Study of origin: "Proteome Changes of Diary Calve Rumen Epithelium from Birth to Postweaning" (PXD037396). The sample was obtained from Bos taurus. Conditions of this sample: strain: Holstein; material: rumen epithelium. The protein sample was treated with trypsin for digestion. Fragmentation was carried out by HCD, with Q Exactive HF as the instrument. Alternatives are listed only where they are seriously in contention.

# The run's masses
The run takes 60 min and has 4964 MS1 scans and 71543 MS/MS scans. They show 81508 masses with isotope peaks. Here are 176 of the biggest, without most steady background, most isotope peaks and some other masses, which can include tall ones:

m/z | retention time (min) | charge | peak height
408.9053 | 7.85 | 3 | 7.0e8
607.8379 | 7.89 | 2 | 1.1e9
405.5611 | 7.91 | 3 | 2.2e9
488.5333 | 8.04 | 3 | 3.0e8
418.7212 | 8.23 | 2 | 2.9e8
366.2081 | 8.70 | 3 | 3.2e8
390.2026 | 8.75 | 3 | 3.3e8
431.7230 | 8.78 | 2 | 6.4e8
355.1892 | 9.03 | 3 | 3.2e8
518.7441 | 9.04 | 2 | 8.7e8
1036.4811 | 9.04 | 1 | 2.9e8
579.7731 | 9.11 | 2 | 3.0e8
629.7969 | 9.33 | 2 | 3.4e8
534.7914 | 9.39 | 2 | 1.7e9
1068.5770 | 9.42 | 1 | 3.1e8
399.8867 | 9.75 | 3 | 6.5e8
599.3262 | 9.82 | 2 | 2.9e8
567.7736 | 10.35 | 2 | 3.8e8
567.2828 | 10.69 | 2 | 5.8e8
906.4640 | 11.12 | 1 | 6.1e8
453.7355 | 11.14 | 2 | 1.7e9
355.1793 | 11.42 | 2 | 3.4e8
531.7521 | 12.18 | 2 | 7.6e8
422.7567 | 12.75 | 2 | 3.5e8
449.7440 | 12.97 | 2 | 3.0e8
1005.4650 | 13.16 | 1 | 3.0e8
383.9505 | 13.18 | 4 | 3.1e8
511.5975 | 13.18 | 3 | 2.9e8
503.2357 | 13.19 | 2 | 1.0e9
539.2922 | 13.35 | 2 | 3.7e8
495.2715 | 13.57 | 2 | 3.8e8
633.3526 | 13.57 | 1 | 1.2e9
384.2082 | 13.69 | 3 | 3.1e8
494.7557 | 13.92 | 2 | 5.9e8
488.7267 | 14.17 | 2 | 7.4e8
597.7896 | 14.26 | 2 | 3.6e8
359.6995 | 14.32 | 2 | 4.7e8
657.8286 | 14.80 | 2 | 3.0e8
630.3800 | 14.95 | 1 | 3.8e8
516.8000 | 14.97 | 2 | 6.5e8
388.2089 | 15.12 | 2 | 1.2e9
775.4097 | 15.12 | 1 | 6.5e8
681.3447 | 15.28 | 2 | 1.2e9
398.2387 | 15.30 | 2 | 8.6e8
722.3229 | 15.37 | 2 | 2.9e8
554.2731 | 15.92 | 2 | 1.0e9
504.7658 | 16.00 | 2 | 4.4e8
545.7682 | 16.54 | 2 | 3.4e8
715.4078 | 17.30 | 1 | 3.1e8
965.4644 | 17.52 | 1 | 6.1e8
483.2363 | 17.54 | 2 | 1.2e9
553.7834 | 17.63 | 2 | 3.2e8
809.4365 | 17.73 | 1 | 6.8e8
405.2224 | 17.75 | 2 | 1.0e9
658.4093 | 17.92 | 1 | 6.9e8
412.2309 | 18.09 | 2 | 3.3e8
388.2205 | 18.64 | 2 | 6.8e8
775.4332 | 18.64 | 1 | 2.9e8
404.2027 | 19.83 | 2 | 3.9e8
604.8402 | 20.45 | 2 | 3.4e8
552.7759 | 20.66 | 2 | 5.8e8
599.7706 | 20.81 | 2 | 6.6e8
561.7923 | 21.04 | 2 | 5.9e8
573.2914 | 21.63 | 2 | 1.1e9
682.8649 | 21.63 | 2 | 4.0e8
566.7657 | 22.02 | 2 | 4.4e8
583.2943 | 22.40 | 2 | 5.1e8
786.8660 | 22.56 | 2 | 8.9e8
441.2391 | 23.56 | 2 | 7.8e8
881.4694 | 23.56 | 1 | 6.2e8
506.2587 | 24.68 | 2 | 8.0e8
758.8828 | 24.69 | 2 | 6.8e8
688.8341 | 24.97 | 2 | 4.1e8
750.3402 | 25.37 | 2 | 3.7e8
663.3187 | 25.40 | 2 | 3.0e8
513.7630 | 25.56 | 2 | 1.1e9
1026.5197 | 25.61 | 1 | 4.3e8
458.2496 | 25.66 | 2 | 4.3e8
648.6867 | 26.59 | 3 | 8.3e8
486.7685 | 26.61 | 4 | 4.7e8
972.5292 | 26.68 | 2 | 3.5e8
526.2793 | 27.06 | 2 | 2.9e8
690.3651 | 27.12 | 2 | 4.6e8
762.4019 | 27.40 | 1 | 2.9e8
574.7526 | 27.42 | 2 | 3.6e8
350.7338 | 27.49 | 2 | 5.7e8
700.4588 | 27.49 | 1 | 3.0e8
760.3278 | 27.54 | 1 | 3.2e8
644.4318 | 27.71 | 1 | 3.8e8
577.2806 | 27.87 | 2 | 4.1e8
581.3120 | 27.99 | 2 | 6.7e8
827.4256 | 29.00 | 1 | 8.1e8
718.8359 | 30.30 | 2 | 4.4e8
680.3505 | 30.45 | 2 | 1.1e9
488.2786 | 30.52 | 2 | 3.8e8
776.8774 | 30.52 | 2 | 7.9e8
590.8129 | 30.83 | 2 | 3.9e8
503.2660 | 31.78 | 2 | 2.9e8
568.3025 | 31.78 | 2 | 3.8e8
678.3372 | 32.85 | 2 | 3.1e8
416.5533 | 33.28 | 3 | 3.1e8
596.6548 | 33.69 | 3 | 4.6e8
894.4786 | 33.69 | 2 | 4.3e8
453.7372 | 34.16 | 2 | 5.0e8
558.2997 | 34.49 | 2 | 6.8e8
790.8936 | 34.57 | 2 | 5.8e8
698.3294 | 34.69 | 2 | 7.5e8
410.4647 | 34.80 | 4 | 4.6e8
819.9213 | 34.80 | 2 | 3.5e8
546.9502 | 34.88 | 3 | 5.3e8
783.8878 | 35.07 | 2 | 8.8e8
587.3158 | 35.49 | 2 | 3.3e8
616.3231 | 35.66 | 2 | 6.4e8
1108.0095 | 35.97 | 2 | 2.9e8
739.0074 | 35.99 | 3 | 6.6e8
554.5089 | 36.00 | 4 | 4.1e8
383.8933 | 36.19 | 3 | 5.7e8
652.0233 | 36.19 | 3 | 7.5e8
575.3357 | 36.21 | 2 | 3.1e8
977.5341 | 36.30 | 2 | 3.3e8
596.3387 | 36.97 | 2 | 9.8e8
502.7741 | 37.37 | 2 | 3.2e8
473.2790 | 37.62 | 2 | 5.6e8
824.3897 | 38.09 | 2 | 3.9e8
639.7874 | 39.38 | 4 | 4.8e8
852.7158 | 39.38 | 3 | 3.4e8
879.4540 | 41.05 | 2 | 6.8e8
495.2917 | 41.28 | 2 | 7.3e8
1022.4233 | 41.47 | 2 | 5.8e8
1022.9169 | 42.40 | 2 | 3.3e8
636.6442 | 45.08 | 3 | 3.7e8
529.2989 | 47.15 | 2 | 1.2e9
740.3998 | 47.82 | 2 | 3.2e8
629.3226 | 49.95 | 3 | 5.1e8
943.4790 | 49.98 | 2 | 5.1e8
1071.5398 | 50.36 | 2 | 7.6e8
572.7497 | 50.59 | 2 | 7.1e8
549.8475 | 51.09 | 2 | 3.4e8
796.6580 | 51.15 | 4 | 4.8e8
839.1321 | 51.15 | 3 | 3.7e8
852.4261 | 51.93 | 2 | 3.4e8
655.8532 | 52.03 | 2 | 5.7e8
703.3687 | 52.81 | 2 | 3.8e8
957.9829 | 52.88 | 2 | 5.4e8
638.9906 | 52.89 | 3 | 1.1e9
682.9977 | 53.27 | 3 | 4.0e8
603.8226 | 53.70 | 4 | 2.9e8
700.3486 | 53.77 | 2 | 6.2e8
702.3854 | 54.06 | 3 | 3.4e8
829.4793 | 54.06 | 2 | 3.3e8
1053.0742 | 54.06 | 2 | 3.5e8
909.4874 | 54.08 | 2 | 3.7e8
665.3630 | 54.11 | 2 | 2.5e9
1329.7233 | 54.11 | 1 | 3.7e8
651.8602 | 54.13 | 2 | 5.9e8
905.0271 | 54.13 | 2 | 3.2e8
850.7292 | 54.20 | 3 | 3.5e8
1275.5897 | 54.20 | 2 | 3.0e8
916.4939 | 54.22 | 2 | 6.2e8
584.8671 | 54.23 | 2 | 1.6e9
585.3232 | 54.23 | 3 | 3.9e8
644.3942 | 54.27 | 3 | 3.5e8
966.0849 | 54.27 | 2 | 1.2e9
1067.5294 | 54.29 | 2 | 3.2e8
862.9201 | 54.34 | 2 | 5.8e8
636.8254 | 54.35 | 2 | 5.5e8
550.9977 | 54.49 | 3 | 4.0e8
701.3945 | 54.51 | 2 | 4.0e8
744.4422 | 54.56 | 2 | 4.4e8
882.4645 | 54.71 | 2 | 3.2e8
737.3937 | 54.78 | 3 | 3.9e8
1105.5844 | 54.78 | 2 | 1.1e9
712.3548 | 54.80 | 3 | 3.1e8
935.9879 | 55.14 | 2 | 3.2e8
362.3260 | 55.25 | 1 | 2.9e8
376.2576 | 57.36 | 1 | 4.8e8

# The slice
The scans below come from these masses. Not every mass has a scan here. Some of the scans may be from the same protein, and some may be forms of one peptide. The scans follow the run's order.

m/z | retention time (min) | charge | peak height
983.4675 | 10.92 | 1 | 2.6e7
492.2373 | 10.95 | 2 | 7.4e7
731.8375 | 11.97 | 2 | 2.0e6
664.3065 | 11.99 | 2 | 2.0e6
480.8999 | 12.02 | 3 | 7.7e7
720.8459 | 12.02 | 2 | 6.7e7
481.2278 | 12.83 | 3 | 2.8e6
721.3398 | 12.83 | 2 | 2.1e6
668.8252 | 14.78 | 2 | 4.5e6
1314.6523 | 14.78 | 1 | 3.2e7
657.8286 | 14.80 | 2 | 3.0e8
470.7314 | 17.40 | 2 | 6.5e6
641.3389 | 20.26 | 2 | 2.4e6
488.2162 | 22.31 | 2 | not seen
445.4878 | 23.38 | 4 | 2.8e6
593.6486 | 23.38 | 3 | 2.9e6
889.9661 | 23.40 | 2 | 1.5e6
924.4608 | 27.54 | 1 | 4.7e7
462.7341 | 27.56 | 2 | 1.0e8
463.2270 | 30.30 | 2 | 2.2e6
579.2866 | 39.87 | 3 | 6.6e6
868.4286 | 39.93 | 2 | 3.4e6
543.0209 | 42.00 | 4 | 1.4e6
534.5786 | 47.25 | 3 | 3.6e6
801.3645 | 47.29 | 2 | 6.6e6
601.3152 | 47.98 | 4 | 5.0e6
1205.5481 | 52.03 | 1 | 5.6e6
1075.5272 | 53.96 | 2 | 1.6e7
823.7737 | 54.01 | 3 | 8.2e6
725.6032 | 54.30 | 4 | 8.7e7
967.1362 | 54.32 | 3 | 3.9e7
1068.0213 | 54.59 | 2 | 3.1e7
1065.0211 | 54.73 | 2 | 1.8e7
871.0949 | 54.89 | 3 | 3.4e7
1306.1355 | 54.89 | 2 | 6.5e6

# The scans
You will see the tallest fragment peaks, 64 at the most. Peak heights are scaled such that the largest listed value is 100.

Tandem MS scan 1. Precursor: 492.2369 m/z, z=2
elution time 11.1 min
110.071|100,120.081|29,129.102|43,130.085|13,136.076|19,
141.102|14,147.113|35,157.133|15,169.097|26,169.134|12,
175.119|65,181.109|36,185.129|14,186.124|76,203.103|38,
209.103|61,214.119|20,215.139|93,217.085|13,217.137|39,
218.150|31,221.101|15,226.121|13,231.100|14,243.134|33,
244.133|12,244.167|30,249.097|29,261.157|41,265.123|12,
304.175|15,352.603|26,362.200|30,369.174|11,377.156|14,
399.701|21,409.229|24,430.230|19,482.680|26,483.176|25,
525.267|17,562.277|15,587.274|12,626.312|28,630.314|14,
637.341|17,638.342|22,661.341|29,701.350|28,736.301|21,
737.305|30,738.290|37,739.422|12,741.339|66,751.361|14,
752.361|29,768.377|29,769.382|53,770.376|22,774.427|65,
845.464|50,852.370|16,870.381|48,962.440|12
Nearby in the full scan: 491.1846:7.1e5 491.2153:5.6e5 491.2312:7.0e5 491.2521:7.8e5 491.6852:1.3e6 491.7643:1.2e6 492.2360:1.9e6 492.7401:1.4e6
Sequences that fit:
* LEDTYTNK, probability 0.99
Annotated peaks: 215.14 = a2, 741.34 = y6, 870.38 = y7, 129.10 = y1-H2O, 261.16 = y2, 147.11 = y1, 243.13 = b2, 362.20 = y3, 626.31 = y5, 136.08 = Imm-Y, 525.27 = y4, 852.37 = y7-H2O, 130.09 = y1-NH3, 244.13 = y2-NH3
Likely interfering peptide: HAIVIC(+57.02)NR/2 at m/z 491.77, with 175.12 = y1, 209.10 = b2, 562.28 = y4, 661.34 = y5, 774.43 = y6, 845.46 = y7

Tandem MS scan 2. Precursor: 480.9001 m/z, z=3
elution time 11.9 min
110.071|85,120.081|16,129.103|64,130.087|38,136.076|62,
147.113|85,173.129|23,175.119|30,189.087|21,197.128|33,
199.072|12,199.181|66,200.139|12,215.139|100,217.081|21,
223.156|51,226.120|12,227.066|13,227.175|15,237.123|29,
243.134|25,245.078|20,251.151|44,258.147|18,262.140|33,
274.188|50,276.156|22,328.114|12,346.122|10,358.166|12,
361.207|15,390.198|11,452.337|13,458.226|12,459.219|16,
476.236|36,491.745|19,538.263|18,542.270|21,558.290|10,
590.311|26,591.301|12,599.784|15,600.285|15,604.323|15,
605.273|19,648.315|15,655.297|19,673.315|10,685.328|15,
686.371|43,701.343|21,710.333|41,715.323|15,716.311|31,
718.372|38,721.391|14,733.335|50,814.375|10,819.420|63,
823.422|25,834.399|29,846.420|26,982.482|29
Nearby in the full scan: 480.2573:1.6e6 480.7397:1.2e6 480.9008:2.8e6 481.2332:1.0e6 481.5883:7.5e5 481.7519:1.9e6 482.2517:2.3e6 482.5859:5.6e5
Against scan 1, this peptide measures about 457.22 Da heavier. The peaks in common include scan 1's b2 and y1. Moved by the same mass: scan 1's y2 to 718.37 (y6 here), y3 to 819.42 (y7 here), y4 to 982.48 (y8 here).
Sequences that fit:
* LEDTYTNKDVDK, probability 0.99
Annotated peaks: 215.14 = a2, 147.11 = y1, 129.10 = y1-H2O, 819.42 = y7, 136.08 = Imm-Y, 718.37 = y6, 130.09 = y1-NH3, 476.24 = y4, 262.14 = y2, 982.48 = y8, 243.13 = b2, 542.27 = y9^2, 701.34 = y6-NH3, 655.30 = y11-H2O^2, 491.75 = y8^2, 459.22 = int(TNKD), 600.29 = y10^2 iso1, 604.32 = y5, 599.78 = y10^2, 361.21 = y3, 458.23 = y4-H2O, 328.11 = int(EDT-H2O), 358.17 = b3, 346.12 = int(EDT)
Likely interfering peptide: HLTGEFEK/2 at m/z 480.74, with 251.15 = b2, 276.16 = y2, 538.26 = b5, 685.33 = b6, 710.33 = y6, 814.38 = b7, 823.42 = y7

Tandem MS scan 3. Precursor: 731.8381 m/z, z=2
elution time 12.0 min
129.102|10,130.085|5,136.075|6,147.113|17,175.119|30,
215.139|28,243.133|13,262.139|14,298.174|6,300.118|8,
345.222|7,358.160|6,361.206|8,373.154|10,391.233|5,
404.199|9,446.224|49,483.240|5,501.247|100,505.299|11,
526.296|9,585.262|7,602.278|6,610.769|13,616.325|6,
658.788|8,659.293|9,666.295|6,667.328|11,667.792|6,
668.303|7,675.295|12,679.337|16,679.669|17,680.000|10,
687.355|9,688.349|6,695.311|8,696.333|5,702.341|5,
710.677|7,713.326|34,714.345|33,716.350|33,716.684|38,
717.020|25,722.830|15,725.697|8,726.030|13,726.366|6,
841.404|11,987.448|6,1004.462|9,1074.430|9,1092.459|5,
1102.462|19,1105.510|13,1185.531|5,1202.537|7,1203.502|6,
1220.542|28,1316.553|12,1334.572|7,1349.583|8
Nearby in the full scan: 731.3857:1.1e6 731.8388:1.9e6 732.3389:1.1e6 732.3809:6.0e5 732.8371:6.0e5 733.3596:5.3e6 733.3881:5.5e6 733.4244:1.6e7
Relative to scan 2, the neutral mass is about 21.98 Da heavier. Shared peaks include that scan's b2, b3, y1, y2 and y3. Moved by the same mass, divided by the ion's charge: that scan's y7 to 841.40, y8 to 1004.46, y10^2 to 610.77.
Sequences that fit:
* LEDTYTNKDVDK + a sodium ion in place of a proton (+21.982 Da) (site open), probability 0.90
Annotated peaks: 215.14 = a2, 1220.54 = y10, 1102.46 = b9, 147.11 = y1, 722.83 = prec-H2O^2, 262.14 = y2, 243.13 = b2, 610.77 = y10^2, 1105.51 = y9, 1316.55 = b11, 675.30 = y11^2, 841.40 = y7, 129.10 = y1-H2O, 1004.46 = y8, 659.29 = b11^2 iso1, 1349.58 = y11, 361.21 = y3, 658.79 = b11^2, 1202.54 = y10-H2O, 1203.50 = y10-NH3, 136.08 = Imm-Y, 666.30 = y11-H2O^2, 358.16 = b3, 987.45 = y8-NH3, 483.24 = b8^2, 130.09 = y1-NH3

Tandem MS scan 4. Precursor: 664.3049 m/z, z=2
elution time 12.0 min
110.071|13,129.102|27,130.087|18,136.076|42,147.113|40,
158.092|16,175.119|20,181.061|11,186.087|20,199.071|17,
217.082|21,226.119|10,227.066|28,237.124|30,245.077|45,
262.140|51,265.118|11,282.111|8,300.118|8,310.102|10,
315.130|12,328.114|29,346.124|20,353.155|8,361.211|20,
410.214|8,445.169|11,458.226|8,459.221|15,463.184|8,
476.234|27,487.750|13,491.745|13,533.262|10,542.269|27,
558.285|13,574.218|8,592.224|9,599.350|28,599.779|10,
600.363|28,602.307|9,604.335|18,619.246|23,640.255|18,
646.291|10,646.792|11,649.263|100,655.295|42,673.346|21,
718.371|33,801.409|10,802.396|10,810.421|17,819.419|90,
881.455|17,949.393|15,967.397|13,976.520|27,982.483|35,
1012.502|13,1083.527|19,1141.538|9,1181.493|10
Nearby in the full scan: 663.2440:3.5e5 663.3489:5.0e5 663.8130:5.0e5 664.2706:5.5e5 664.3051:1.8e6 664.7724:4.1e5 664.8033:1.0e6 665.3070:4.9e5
Relative to scan 2, this peptide measures about 113.08 Da lighter. Recurring here: that scan's y4, y5, y6, y7, y8, y8^2, y9^2 and y10^2. Shifted by that mass: scan 2's b3 to 245.08 (b2 here).
Sequences that fit:
* EDTYTNKDVDK, probability 0.99
Annotated peaks: 819.42 = y7, 262.14 = y2, 245.08 = b2, 655.30 = prec-H2O^2, 136.08 = Imm-Y, 147.11 = y1, 982.48 = y8, 718.37 = y6, 237.12 = int(TY-CO), 328.11 = b3-H2O, 227.07 = b2-H2O, 476.23 = y4, 542.27 = y9^2, 129.10 = y1-H2O, 217.08 = a2, 346.12 = b3, 361.21 = y3, 1083.53 = y9, 604.34 = y5, 130.09 = y1-NH3, 949.39 = b8-H2O, 459.22 = int(TNKD), 491.75 = y8^2, 967.40 = b8, 265.12 = int(TY), 1181.49 = b10, 802.40 = y7-NH3, 533.26 = y9-H2O^2, 801.41 = y7-H2O, 599.78 = y10^2, 592.22 = b5-H2O, 410.21 = y7^2, 458.23 = y4-H2O

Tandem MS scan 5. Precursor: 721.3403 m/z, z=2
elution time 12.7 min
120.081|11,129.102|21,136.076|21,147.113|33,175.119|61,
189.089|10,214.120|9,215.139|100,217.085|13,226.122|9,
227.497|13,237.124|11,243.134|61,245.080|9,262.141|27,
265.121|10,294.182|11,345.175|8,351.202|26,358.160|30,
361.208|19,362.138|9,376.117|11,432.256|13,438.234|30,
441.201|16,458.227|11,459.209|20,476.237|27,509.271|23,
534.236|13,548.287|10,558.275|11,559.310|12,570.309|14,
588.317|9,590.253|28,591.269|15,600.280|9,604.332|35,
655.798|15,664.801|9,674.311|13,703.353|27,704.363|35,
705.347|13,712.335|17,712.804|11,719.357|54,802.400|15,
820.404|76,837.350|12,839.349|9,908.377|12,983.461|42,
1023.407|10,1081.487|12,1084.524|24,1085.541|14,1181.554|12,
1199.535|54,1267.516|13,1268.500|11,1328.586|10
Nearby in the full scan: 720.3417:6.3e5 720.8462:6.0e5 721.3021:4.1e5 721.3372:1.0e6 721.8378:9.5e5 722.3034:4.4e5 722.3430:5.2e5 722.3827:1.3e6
Relative to scan 2, the neutral mass is about 0.99 Da heavier. Shared peaks include that scan's b2, b3, y1, y2, y3, y4 and y5. Moved by the same mass, divided by the ion's charge: that scan's y6 to 719.36, y7 to 820.40, y8 to 983.46, y10^2 to 600.28.
Sequences that fit:
* LEDTYTN(+0.98)KDVDK, probability 0.99
Annotated peaks: 215.14 = a2, 820.40 = y7, 243.13 = b2, 1199.54 = y10, 719.36 = y6, 983.46 = y8, 604.33 = y5, 147.11 = y1, 358.16 = b3, 476.24 = y4, 262.14 = y2, 1084.52 = y9, 136.08 = Imm-Y, 129.10 = y1-H2O, 459.21 = b4, 361.21 = y3, 712.34 = prec-H2O^2, 441.20 = b4-H2O, 591.27 = y10-H2O^2, 655.80 = y11-H2O^2, 802.40 = y7-H2O, 1081.49 = b9, 458.23 = y4-H2O, 237.12 = int(TY-CO), 1328.59 = y11, 265.12 = int(TY), 600.28 = y10^2, 664.80 = y11^2, 345.18 = int(TN(+0.98)K)

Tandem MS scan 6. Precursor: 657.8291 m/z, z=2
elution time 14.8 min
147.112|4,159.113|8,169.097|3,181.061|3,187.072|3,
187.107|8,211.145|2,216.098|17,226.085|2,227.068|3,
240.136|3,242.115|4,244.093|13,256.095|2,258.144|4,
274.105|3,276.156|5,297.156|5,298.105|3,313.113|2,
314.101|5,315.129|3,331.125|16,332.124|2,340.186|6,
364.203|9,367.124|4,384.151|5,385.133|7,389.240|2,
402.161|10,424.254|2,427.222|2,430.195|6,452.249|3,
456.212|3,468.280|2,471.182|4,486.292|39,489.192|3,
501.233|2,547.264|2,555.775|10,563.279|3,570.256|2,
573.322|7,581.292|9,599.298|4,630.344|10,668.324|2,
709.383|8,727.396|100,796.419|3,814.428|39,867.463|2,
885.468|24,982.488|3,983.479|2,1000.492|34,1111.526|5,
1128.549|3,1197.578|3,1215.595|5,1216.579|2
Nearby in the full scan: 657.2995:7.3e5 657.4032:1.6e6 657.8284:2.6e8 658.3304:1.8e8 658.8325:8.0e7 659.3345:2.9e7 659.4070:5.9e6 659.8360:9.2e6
Sequences that fit:
* VSQDASPGSPLEK, probability 0.99
Annotated peaks: 727.40 = y7, 486.29 = y4, 814.43 = y8, 1000.49 = y10, 885.47 = y9, 216.10 = int(SQ), 331.13 = int(SQD), 244.09 = int(QD), 555.78 = y11-H2O^2, 630.34 = y6, 402.16 = int(SQDA), 581.29 = int(PGSPLE), 364.20 = y7^2, 159.11 = a2, 187.11 = b2, 709.38 = y7-H2O, 573.32 = y5, 340.19 = int(PLE), 430.20 = b4, 1111.53 = y11-NH3, 1215.60 = y12, 276.16 = y2, 297.16 = b3-H2O, 258.14 = y2-H2O, 599.30 = y12-H2O^2, 147.11 = y1, 242.12 = int(SPG), 274.11 = int(DAS), 315.13 = int(QDA), 1128.55 = y11, 796.42 = y8-H2O, 982.49 = y10-H2O, 452.25 = int(PGSPL), 1197.58 = y12-H2O, 169.10 = b2-H2O, 187.07 = int(DA), 501.23 = b5, 867.46 = y9-H2O, 570.26 = b6-H2O, 211.15 = int(PL), 983.48 = y10-NH3, 313.11 = int(SQD-H2O), 389.24 = y3, 468.28 = y4-H2O

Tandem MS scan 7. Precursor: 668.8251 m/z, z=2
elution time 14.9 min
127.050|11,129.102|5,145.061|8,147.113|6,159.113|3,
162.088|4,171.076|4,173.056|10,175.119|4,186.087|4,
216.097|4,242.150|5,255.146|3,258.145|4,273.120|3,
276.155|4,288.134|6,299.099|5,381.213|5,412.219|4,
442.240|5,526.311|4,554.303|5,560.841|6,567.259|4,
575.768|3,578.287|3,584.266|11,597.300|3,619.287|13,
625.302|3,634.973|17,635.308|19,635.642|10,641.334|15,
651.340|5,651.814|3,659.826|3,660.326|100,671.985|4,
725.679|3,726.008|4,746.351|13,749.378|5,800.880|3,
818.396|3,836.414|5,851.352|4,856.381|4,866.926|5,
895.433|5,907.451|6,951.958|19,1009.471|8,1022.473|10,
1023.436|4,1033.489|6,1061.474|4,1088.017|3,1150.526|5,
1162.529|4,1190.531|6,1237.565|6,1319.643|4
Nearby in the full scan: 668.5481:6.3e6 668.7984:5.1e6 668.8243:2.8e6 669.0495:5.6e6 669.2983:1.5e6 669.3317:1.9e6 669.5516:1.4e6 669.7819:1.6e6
Sequences that fit: unassigned

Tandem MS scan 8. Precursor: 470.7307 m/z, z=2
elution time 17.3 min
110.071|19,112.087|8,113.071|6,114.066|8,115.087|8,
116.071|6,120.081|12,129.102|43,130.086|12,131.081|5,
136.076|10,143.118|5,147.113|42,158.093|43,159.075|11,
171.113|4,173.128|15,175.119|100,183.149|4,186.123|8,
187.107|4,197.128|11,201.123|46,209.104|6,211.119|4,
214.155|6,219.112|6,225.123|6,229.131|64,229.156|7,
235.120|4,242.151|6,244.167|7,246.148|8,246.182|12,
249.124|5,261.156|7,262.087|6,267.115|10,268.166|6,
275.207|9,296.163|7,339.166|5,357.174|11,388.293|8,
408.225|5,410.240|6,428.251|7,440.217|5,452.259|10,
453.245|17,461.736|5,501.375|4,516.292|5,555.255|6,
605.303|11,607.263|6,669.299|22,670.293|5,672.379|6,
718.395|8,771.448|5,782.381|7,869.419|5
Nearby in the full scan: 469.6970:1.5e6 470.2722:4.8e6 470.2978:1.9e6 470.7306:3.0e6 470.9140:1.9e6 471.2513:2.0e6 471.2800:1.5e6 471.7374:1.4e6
Sequences that fit:
* ASLNM(+15.99)FNK, probability 0.99
Annotated peaks: 129.10 = y1-H2O, 147.11 = y1, 669.30 = y5, 130.09 = y1-NH3, 120.08 = Imm-F, 159.08 = b2, 605.30 = y5-CH4SO, 244.17 = a3, 261.16 = y2, 782.38 = y6, 555.26 = y4, 131.08 = a2, 408.23 = y3, 869.42 = y7

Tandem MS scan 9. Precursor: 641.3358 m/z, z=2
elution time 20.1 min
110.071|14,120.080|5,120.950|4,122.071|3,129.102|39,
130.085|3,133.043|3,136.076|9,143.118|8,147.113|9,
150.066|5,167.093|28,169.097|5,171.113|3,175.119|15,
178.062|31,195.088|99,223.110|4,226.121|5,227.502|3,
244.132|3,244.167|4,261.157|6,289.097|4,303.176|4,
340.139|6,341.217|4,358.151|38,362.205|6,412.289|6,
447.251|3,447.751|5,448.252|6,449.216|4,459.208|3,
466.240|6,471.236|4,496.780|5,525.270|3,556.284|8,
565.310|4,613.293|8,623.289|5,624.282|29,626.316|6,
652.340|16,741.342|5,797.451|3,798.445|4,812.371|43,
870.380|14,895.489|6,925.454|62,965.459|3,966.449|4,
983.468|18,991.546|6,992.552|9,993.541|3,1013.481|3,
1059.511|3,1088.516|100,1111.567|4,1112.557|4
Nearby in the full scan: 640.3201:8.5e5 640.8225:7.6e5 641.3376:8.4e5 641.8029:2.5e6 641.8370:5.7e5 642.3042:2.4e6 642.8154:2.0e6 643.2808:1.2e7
Compared with scan 1, the neutral mass is about 298.20 Da heavier. Recurring here: that scan's y1, y2, y3, y4, y5, y6 and y7.
Sequences that fit:
* GLKLEDTYTNK, probability 0.99
Annotated peaks: 129.10 = y1-H2O, 983.47 = y8, 870.38 = y7, 136.08 = Imm-Y, 147.11 = y1, 556.28 = y9^2, 143.12 = a2, 362.21 = y3, 626.32 = y5, 412.29 = b4, 261.16 = y2, 741.34 = y6, 1111.57 = y9, 966.45 = y8-NH3, 171.11 = b2, 244.13 = y2-NH3, 965.46 = y8-H2O, 130.09 = y1-NH3, 525.27 = y4
Likely interfering peptide: GHYLC(+57.02)SVYGAR/2 at m/z 641.80, with 175.12 = y1, 195.09 = b2, 303.18 = y3, 358.15 = b3, 466.24 = y4, 471.24 = b4, 565.31 = y5, 652.34 = y6, 812.37 = y7, 925.45 = y8, 1088.52 = y9

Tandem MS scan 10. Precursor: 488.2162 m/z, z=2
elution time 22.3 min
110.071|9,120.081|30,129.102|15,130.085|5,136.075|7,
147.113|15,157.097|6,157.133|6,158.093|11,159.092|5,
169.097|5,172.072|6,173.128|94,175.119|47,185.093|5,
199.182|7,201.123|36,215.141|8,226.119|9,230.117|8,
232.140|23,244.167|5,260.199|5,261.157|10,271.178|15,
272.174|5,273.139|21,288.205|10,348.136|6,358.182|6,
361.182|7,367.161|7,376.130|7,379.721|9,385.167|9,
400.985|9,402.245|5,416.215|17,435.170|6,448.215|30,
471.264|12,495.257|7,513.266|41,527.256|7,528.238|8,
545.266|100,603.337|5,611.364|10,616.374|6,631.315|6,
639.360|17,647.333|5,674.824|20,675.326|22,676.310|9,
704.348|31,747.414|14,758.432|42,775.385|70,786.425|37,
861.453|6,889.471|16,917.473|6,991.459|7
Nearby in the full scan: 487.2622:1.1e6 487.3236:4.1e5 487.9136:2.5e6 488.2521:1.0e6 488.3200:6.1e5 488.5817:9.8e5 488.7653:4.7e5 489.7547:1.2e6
Sequences that fit:
* MN(-17.03)FSPPGDK, probability 0.40
* none of these, probability 0.60
Annotated peaks: 513.27 = y5, 120.08 = Imm-F, 416.22 = y4, 147.11 = y1, 129.10 = y1-H2O, 495.26 = y5-H2O, 376.13 = b3, 348.14 = a3, 130.09 = y1-NH3

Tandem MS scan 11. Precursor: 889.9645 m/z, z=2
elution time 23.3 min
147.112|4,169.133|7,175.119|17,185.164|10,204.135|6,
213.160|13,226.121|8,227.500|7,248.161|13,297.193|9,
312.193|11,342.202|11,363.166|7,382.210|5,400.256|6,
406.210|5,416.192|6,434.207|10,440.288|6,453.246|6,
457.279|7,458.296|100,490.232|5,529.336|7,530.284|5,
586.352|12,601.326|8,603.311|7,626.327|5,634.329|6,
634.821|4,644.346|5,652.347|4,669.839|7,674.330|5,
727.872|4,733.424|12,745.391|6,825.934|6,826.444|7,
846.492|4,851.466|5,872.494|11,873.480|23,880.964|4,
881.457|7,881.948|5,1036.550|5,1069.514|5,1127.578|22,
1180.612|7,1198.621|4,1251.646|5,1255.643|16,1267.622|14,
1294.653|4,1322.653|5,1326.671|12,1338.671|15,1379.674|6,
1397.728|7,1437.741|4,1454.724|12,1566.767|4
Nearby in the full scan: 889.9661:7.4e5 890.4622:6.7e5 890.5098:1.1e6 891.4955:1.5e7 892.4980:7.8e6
Sequences that fit:
* VLEVASGSGQHIAHFAR, probability 0.99
Annotated peaks: 175.12 = y1, 1338.67 = y13, 1267.62 = y12, 213.16 = b2, 342.20 = b3, 185.16 = a2, 601.33 = y5, 881.46 = prec-NH3^2, 1180.61 = y11, 669.84 = y13^2, 634.33 = y12^2, 1036.55 = y9, 530.28 = y4, 851.47 = y7, 1437.74 = y14, 1566.77 = y15, 880.96 = prec-H2O^2

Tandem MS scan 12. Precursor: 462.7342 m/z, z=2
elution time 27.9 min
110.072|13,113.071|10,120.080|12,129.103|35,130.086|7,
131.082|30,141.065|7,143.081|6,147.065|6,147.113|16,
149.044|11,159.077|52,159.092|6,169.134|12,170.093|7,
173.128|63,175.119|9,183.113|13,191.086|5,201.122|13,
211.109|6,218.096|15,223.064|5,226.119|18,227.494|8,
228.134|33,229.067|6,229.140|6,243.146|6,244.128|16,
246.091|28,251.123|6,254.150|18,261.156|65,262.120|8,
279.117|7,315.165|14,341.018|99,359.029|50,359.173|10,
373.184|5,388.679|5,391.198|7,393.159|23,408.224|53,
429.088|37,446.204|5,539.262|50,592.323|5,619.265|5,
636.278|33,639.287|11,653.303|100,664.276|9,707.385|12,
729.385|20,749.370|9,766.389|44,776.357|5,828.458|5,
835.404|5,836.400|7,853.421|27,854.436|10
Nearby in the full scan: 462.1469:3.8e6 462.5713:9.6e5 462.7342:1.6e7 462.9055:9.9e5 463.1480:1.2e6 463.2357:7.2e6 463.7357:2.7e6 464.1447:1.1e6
Compared with scan 8, the neutral mass is about 15.99 Da lighter. Shared peaks include scan 8's b2, y1, y2 and y3. Moved by the same mass: scan 8's y4 to 539.26, y5 to 653.30, y6 to 766.39, y7 to 853.42.
Sequences that fit:
* ASLNMFNK, probability 0.99
Annotated peaks: 653.30 = y5, 261.16 = y2, 173.13 = int(SL-CO), 408.22 = y3, 159.08 = b2, 539.26 = y4, 766.39 = y6, 129.10 = y1-H2O, 636.28 = y5-NH3, 228.13 = int(LN), 131.08 = a2, 246.09 = int(NM), 853.42 = y7, 393.16 = int(NMF), 254.15 = b3-H2O, 244.13 = y2-NH3, 147.11 = y1, 218.10 = int(NM-CO), 315.17 = int(SLN), 201.12 = int(SL), 183.11 = int(SL-H2O), 120.08 = Imm-F, 359.17 = int(LNM), 749.37 = y6-NH3, 262.12 = int(FN), 130.09 = y1-NH3, 391.20 = y3-NH3, 836.40 = y7-NH3, 141.07 = b2-H2O, 279.12 = int(MF), 251.12 = int(MF-CO), 243.15 = y2-H2O, 229.14 = int(LN) iso1, 446.20 = int(SLNM), 835.40 = y7-H2O

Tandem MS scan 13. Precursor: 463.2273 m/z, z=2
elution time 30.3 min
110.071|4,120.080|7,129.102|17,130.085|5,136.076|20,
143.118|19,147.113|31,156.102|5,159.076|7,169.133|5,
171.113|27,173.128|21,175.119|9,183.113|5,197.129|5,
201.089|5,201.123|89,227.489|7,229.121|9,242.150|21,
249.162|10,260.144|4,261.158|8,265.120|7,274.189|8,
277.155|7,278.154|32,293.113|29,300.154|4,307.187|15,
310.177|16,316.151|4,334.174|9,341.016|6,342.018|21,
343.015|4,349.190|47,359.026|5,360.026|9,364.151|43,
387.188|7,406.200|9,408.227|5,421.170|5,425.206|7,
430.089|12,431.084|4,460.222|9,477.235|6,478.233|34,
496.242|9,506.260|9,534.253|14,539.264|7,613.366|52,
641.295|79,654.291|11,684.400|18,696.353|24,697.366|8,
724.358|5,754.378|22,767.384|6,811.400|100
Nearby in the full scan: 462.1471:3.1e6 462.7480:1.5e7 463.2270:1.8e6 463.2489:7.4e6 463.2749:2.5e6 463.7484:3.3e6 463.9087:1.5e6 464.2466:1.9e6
Relative to scan 12, this peptide measures about 0.99 Da heavier. Shared peaks include scan 12's b2, y1, y2, y3 and y4. Shifted by that mass: scan 12's y5 to 654.29, y6 to 767.38.
Sequences that fit:
* ASLN(+0.98)MFNK, probability 0.90
Annotated peaks: 147.11 = y1, 129.10 = y1-H2O, 654.29 = y5, 261.16 = y2, 120.08 = Imm-F, 387.19 = b4, 159.08 = b2, 539.26 = y4, 767.38 = y6, 130.09 = y1-NH3, 408.23 = y3

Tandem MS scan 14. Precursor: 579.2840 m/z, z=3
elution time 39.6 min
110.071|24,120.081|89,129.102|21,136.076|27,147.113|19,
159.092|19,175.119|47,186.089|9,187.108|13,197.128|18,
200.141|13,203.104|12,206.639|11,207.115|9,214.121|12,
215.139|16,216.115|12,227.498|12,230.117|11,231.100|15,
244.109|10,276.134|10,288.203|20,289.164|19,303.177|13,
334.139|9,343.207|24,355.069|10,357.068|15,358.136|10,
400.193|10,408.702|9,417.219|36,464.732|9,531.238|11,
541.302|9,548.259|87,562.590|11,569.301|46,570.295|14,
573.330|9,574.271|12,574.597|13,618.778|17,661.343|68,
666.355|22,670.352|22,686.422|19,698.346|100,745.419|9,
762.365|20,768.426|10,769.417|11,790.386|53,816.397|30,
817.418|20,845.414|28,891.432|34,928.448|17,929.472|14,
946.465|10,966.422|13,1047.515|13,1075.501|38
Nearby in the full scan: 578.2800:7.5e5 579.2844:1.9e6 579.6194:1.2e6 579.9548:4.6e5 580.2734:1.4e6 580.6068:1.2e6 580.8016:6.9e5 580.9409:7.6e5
Sequences that fit:
* RVSPEEFTEIMNQR, probability 0.99
Annotated peaks: 698.35 = b6, 120.08 = b2-NH3^2, 548.26 = y4, 661.34 = y5, 790.39 = y6, 175.12 = y1, 569.30 = b5, 1075.50 = b9, 417.22 = y3, 891.43 = y7, 845.41 = b7, 343.21 = b3, 670.35 = a6, 817.42 = a7, 928.45 = b8-H2O, 187.11 = int(VS), 1047.52 = a9, 303.18 = y2, 531.24 = y4-NH3, 946.47 = b8, 400.19 = y3-NH3, 464.73 = b8-H2O^2

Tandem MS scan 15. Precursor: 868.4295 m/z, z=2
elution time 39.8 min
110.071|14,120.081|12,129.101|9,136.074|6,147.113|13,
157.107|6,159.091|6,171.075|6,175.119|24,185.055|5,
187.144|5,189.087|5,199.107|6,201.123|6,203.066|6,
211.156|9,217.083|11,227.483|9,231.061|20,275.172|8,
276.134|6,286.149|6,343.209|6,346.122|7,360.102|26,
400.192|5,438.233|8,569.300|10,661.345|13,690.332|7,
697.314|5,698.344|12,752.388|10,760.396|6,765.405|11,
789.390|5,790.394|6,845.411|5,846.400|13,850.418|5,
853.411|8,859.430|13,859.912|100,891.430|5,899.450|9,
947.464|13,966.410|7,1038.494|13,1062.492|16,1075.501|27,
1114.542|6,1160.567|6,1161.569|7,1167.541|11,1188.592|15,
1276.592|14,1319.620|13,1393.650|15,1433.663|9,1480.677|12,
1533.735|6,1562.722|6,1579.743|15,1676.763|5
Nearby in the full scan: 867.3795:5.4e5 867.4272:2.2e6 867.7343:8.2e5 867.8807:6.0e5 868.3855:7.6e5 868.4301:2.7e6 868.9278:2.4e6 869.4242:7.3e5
Same neutral mass as scan 14, in a different charge state and at about the same time. Recurring here: that scan's b5, b6, b7, b9, y1, y5, y6 and y7.
Sequences that fit:
* RVSPEEFTEIMNQR, probability 0.99
Annotated peaks: 859.91 = prec-NH3^2, 1075.50 = b9, 175.12 = y1, 1393.65 = y11, 1188.59 = b10, 1579.74 = y13, 1319.62 = b11, 859.43 = prec-H2O^2, 1038.49 = y8, 661.35 = y5, 1480.68 = y12, 120.08 = Imm-F, 698.34 = b6, 1167.54 = y9, 569.30 = b5, 1433.66 = b12, 157.11 = y1-H2O, 1562.72 = y13-NH3, 790.39 = y6, 343.21 = b3, 286.15 = y2-NH3, 697.31 = y11^2, 400.19 = y3-NH3, 845.41 = b7, 891.43 = y7

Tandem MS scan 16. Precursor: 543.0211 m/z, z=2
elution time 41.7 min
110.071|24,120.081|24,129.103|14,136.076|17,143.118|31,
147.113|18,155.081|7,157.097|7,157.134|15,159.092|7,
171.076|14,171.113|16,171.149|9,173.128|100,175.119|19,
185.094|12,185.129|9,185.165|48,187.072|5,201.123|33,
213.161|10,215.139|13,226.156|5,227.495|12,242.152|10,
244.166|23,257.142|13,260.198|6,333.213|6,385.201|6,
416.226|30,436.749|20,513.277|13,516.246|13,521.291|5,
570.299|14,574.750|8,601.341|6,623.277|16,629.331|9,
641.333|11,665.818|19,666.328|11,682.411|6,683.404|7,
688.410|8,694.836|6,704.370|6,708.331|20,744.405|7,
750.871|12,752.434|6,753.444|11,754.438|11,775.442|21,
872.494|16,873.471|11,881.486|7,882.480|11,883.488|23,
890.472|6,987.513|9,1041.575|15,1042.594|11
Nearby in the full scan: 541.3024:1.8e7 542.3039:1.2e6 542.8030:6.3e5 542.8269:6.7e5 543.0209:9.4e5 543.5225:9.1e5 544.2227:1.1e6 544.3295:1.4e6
Sequences that fit: unknown

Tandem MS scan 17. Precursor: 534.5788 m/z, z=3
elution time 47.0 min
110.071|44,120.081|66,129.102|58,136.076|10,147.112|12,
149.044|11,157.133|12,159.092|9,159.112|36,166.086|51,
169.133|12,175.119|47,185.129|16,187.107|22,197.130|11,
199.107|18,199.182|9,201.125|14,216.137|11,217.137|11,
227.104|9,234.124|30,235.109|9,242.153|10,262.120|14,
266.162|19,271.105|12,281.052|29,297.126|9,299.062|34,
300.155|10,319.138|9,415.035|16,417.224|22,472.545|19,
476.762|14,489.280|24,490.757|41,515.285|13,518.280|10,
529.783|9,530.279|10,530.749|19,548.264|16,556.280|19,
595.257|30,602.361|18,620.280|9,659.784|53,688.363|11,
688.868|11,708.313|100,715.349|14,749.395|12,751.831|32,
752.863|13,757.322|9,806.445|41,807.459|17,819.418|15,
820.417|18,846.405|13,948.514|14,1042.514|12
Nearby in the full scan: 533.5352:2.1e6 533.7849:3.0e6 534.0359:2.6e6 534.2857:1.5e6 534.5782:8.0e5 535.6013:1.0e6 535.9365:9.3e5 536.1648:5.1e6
Compared with scan 14, the neutral mass is about 134.12 Da lighter. The peaks in common include scan 14's y1, y3 and y4.
Sequences that fit:
* VSPEEFTEIMNQR with a sodium ion in place of a proton (+21.982 Da); the site is not settled, probability 0.90
Annotated peaks: 708.31 = y11^2, 120.08 = Imm-F, 659.78 = y10^2, 175.12 = y1, 159.11 = a2, 751.83 = y12^2, 595.26 = y9^2, 187.11 = b2, 417.22 = y3, 472.55 = y11^3, 530.75 = y8^2, 548.26 = y4

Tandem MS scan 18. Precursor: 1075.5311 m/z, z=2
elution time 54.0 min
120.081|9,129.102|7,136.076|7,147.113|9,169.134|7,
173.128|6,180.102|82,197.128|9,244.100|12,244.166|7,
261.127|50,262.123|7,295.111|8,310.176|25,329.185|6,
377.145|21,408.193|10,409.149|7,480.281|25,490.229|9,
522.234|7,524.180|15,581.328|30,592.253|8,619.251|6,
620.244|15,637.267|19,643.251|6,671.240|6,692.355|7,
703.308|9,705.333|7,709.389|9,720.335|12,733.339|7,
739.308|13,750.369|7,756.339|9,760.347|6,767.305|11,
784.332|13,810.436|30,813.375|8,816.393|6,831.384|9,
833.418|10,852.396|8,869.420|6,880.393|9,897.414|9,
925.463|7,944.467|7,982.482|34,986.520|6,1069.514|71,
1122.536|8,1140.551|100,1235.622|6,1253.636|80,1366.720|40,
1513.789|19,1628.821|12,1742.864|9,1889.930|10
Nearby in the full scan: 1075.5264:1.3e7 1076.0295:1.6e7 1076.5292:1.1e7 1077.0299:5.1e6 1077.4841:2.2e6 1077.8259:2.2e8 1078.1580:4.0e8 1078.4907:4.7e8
Sequences that fit:
* LM(+15.99)FNDFLLASGDTQTGIYK, probability 0.99
Annotated peaks: 1140.55 = y11, 1253.64 = y12, 1069.51 = y10, 261.13 = b2, 1366.72 = y13, 982.48 = y9, 581.33 = y5, 810.44 = y7, 480.28 = y4, 310.18 = y2, 377.15 = int(FND), 1513.79 = y14, 637.27 = b5, 620.24 = b5-NH3, 524.18 = int(M(+15.99)FND), 784.33 = b6, 1628.82 = y15, 720.34 = b6-CH4SO, 767.31 = b6-NH3, 408.19 = b3, 1889.93 = y17, 833.42 = b7-CH4SO, 897.41 = b7, 1742.86 = y16, 120.08 = Imm-F, 709.39 = y6, 756.34 = a6, 197.13 = b2-CH4SO, 490.23 = int(NDFL), 880.39 = b7-NH3, 147.11 = y1, 295.11 = int(M(+15.99)F), 1122.54 = y11-H2O, 136.08 = Imm-Y, 925.46 = y8, 522.23 = b4, 692.36 = y6-NH3, 129.10 = y1-H2O, 619.25 = b5-H2O, 1235.62 = y12-H2O, 869.42 = a7

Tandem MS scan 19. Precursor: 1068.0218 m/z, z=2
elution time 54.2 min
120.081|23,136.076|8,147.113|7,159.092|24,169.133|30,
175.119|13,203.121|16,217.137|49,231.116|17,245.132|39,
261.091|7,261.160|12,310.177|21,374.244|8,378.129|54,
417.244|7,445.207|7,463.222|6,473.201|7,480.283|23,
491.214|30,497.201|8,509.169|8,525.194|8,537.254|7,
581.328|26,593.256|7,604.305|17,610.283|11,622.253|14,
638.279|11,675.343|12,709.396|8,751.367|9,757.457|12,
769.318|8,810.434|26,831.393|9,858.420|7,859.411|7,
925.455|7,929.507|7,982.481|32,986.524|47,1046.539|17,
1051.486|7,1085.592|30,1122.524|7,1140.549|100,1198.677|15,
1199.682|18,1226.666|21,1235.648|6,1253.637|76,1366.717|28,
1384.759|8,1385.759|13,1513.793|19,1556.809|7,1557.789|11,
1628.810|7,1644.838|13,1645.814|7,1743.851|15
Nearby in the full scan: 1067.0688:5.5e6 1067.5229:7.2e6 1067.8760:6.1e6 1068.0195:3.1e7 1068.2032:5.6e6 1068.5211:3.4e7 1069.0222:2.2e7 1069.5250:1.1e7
Compared with scan 18, the neutral mass is about 15.02 Da lighter. Shared peaks include that scan's y7, y8, y9, y11, y12, y13, y14 and y15. Moved by the same mass: scan 18's b5 to 622.25, b6 to 769.32.
Sequences that fit:
* LMFN(+0.98)DFLLASGDTQTGIYK, probability 0.98
Annotated peaks: 1140.55 = y11, 1253.64 = y12, 378.13 = int(FN(+0.98)D), 217.14 = a2, 245.13 = b2, 982.48 = y9, 491.21 = int(N(+0.98)DFL), 1366.72 = y13, 581.33 = y5, 810.43 = y7, 480.28 = y4, 120.08 = Imm-F, 310.18 = y2, 1513.79 = y14, 1743.85 = y16, 622.25 = b5, 261.16 = int(FL), 675.34 = y13-NH3^2, 509.17 = int(MFN(+0.98)D), 136.08 = Imm-Y, 374.24 = int(FLL), 525.19 = int(FN(+0.98)DF), 769.32 = b6, 709.40 = y6, 1628.81 = y15, 925.46 = y8, 147.11 = y1, 1122.52 = y11-H2O

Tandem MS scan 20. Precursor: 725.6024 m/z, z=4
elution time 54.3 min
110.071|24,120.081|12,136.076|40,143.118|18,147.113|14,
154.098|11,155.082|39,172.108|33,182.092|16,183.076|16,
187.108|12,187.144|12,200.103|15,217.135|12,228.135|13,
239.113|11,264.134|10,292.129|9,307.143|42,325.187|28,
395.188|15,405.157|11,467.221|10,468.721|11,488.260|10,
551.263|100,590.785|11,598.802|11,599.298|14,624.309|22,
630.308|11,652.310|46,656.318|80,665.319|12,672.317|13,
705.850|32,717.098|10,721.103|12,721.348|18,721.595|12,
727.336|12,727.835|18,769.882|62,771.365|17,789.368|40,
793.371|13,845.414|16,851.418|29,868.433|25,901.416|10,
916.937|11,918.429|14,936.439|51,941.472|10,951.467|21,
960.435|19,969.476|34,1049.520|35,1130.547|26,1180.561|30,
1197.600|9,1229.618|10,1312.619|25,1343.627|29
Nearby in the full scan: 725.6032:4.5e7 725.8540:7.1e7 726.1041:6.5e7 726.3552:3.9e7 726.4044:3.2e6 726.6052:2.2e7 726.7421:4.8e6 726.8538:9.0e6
Sequences that fit:
* QAGIDRPFTLDDVQYMIFHTPFC(+57.02)K, probability 0.99
Annotated peaks: 551.26 = y4, 656.32 = b12-H2O^2, 769.88 = b14-H2O^2, 936.44 = y7, 652.31 = y5, 307.14 = y2, 789.37 = y6, 136.08 = Imm-Y, 1049.52 = y8, 969.48 = b9-NH3, 172.11 = a2, 705.85 = b13-H2O^2, 1180.56 = y9, 851.42 = b15-H2O^2, 1343.63 = y10, 868.43 = b8-NH3, 1312.62 = b12-NH3, 110.07 = Imm-H, 624.31 = b6-NH3, 721.35 = y17^3, 727.84 = y11-NH3^2, 771.37 = y6-H2O, 183.08 = b2-NH3, 182.09 = b2-H2O, 200.10 = b2, 395.19 = y6^2, 147.11 = y1, 918.43 = b23^3, 599.30 = b11-NH3^2, 228.14 = int(VQ), 672.32 = y10^2, 721.10 = prec-H2O^4, 120.08 = Imm-F, 665.32 = b12^2, 727.34 = y11-H2O^2, 916.94 = b16-H2O^2, 468.72 = y7^2, 590.79 = y9^2, 598.80 = b11-H2O^2, 239.11 = b3-H2O, 405.16 = int(PFC(+57.02)), 264.13 = int(QY-CO), 467.22 = b5-H2O, 1197.60 = b11-NH3, 292.13 = int(QY)

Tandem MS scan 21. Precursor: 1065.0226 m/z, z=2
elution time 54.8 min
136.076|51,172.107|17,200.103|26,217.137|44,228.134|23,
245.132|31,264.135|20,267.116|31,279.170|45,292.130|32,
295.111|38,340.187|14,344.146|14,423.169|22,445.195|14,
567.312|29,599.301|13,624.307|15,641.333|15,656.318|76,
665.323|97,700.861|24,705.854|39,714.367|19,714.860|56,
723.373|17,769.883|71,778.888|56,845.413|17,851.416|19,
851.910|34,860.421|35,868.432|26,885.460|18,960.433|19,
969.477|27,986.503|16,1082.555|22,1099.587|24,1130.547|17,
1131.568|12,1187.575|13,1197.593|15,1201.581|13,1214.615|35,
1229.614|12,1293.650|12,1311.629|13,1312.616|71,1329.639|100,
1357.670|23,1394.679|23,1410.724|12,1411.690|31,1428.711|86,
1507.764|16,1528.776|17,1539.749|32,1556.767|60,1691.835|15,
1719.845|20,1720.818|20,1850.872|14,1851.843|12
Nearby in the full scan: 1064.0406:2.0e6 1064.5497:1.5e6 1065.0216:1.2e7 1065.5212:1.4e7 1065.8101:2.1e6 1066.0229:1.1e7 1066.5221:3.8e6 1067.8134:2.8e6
Relative to scan 20, the neutral mass is about 770.35 Da lighter. Recurring here: that scan's b2 and b12^2. Moved by the same mass: that scan's y8 to 279.17 (y2 here).
Sequences that fit:
* QAGIDRPFTLDDVQYMIF, probability 0.99
Annotated peaks: 1329.64 = b12, 665.32 = b12^2, 1428.71 = b13, 656.32 = b12-H2O^2, 769.88 = b14-H2O^2, 1312.62 = b12-NH3, 1556.77 = b14, 714.86 = b13^2, 778.89 = b14^2, 136.08 = Imm-Y, 279.17 = y2, 217.14 = int(MI-CO), 705.85 = b13-H2O^2, 295.11 = int(YM), 860.42 = b15^2, 1214.62 = b11, 851.91 = b15-NH3^2, 292.13 = int(QY), 1539.75 = b14-NH3, 267.12 = int(YM-CO), 245.13 = int(MI), 1411.69 = b13-NH3, 969.48 = b9-NH3, 200.10 = b2, 868.43 = b8-NH3, 1099.59 = b10, 228.13 = int(VQ), 423.17 = int(QYM), 1082.56 = b10-NH3, 264.14 = int(QY-CO), 1719.85 = b15, 851.42 = b15-H2O^2, 885.46 = b8, 1528.78 = a14, 172.11 = a2, 986.50 = b9, 1691.84 = a15, 641.33 = b6, 1197.59 = b11-NH3, 624.31 = b6-NH3, 344.15 = int(LDD), 445.20 = int(TLDD), 1850.87 = b16, 1311.63 = b12-H2O, 599.30 = b11-NH3^2

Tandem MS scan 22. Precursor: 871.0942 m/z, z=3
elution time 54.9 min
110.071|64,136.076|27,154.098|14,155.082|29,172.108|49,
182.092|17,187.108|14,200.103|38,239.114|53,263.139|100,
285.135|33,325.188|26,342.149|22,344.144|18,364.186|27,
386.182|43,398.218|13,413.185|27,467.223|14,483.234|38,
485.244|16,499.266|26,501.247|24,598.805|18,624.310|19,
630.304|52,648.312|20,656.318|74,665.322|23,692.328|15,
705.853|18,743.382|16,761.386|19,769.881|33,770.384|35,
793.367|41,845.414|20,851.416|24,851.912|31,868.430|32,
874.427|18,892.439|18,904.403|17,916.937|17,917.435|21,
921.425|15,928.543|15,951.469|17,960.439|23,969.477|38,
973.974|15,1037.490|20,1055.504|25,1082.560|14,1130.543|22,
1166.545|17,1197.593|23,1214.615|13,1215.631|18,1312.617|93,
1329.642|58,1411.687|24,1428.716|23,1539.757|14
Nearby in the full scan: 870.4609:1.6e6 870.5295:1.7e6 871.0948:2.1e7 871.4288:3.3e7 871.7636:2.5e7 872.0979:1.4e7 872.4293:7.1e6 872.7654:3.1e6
Compared with scan 20, the neutral mass is about 288.12 Da lighter. Recurring here: that scan's b2 and b12^2. Moved by the same mass: scan 20's y4 to 263.14 (y2 here), y5 to 364.19 (y3 here), y6 to 501.25 (y4 here), y7 to 648.31 (y5 here), y8 to 761.39 (y6 here).
Sequences that fit:
* QAGIDRPFTLDDVQYMIFHTPF, probability 0.99
Annotated peaks: 263.14 = y2, 1312.62 = b12-NH3, 656.32 = b12-H2O^2, 110.07 = Imm-H, 1329.64 = b12, 239.11 = b3-H2O, 630.30 = y5-H2O, 172.11 = a2, 386.18 = int(FHT), 483.23 = y4-H2O, 969.48 = b9-NH3, 200.10 = b2, 770.38 = b14-NH3^2, 285.14 = int(FH), 769.88 = b14-H2O^2, 868.43 = b8-NH3, 851.91 = b15-NH3^2, 364.19 = y3, 136.08 = Imm-Y, 499.27 = int(IFHT), 1055.50 = y8, 501.25 = y4, 851.42 = b15-H2O^2, 1411.69 = b13-NH3, 1428.72 = b13, 665.32 = b12^2, 1197.59 = b11-NH3, 917.44 = b16-NH3^2, 648.31 = y5, 1037.49 = y8-H2O, 624.31 = b6-NH3, 761.39 = y6, 344.14 = int(LDD), 598.81 = b11-H2O^2, 874.43 = y7-H2O, 705.85 = b13-H2O^2, 892.44 = y7, 1166.55 = y9-NH3, 182.09 = b2-H2O, 916.94 = b16-H2O^2, 743.38 = y6-H2O, 973.97 = b17-NH3^2, 1539.76 = b14-NH3, 1082.56 = b10-NH3, 467.22 = b5-H2O, 398.22 = int(IFH), 1214.62 = b11

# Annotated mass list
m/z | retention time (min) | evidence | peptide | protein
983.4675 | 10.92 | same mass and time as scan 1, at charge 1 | LEDTYTNK | HMGCS2
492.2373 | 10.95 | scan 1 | LEDTYTNK | HMGCS2
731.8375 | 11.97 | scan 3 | LEDTYTNKDVDK with a sodium ion in place of a proton (+21.982 Da); the site is not settled | HMGCS2
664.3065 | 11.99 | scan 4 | EDTYTNKDVDK | HMGCS2
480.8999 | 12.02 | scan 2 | LEDTYTNKDVDK | HMGCS2
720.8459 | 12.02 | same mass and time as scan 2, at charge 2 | LEDTYTNKDVDK | HMGCS2
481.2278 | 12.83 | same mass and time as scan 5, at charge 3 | LEDTYTN(+0.98)KDVDK | HMGCS2
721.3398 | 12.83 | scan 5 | LEDTYTN(+0.98)KDVDK | HMGCS2
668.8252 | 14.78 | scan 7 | no label | -
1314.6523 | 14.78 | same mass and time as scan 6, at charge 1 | VSQDASPGSPLEK | HMGCS2
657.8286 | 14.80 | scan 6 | VSQDASPGSPLEK | HMGCS2
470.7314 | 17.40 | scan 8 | ASLNM(+15.99)FNK | HMGCS2
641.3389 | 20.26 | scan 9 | GLKLEDTYTNK | HMGCS2
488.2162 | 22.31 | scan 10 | MN(-17.03)FSPPGDK (only a guess) | HMGCS2, if the peptide is right
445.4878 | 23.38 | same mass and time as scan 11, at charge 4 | VLEVASGSGQHIAHFAR | METTL26
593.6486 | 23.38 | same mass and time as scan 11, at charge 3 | VLEVASGSGQHIAHFAR | METTL26
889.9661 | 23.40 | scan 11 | VLEVASGSGQHIAHFAR | METTL26
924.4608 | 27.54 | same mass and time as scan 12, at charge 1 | ASLNMFNK | HMGCS2
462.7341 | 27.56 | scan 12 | ASLNMFNK | HMGCS2
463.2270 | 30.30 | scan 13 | ASLN(+0.98)MFNK | HMGCS2
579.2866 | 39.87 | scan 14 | RVSPEEFTEIMNQR | HMGCS2
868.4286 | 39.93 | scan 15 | RVSPEEFTEIMNQR | HMGCS2
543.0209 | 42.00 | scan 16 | no label | -
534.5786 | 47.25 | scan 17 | VSPEEFTEIMNQR with a sodium ion in place of a proton (+21.982 Da) (unlocalised) | HMGCS2
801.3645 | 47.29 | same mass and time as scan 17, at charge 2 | VSPEEFTEIMNQR plus a sodium ion in place of a proton (+21.982 Da), site not determined | HMGCS2
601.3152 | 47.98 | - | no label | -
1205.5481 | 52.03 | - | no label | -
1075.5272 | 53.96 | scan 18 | LM(+15.99)FNDFLLASGDTQTGIYK | HMGCS2
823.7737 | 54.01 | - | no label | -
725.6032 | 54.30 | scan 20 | QAGIDRPFTLDDVQYMIFHTPFC(+57.02)K | HMGCS2
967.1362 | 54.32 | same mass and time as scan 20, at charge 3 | QAGIDRPFTLDDVQYMIFHTPFC(+57.02)K | HMGCS2
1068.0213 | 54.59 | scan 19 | LMFN(+0.98)DFLLASGDTQTGIYK | HMGCS2
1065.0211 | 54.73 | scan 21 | QAGIDRPFTLDDVQYMIF | HMGCS2
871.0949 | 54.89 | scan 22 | QAGIDRPFTLDDVQYMIFHTPF | HMGCS2
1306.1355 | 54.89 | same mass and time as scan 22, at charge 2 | QAGIDRPFTLDDVQYMIFHTPF | HMGCS2

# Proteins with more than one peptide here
- Scans 1, 2, 3, 4, 5, 6, 8, 9, 12, 13, 14, 15, 17, 18, 19, 20, 21 and 22: 12 peptides of Hydroxymethylglutaryl-CoA synthase, mitochondrial (HMGCS2, Q2KIE6). These scans cover residues 283-306, 315-333, 340-354, 359-366, 425-437 and 454-467 of its 508 residues. Scan 10 may belong here too.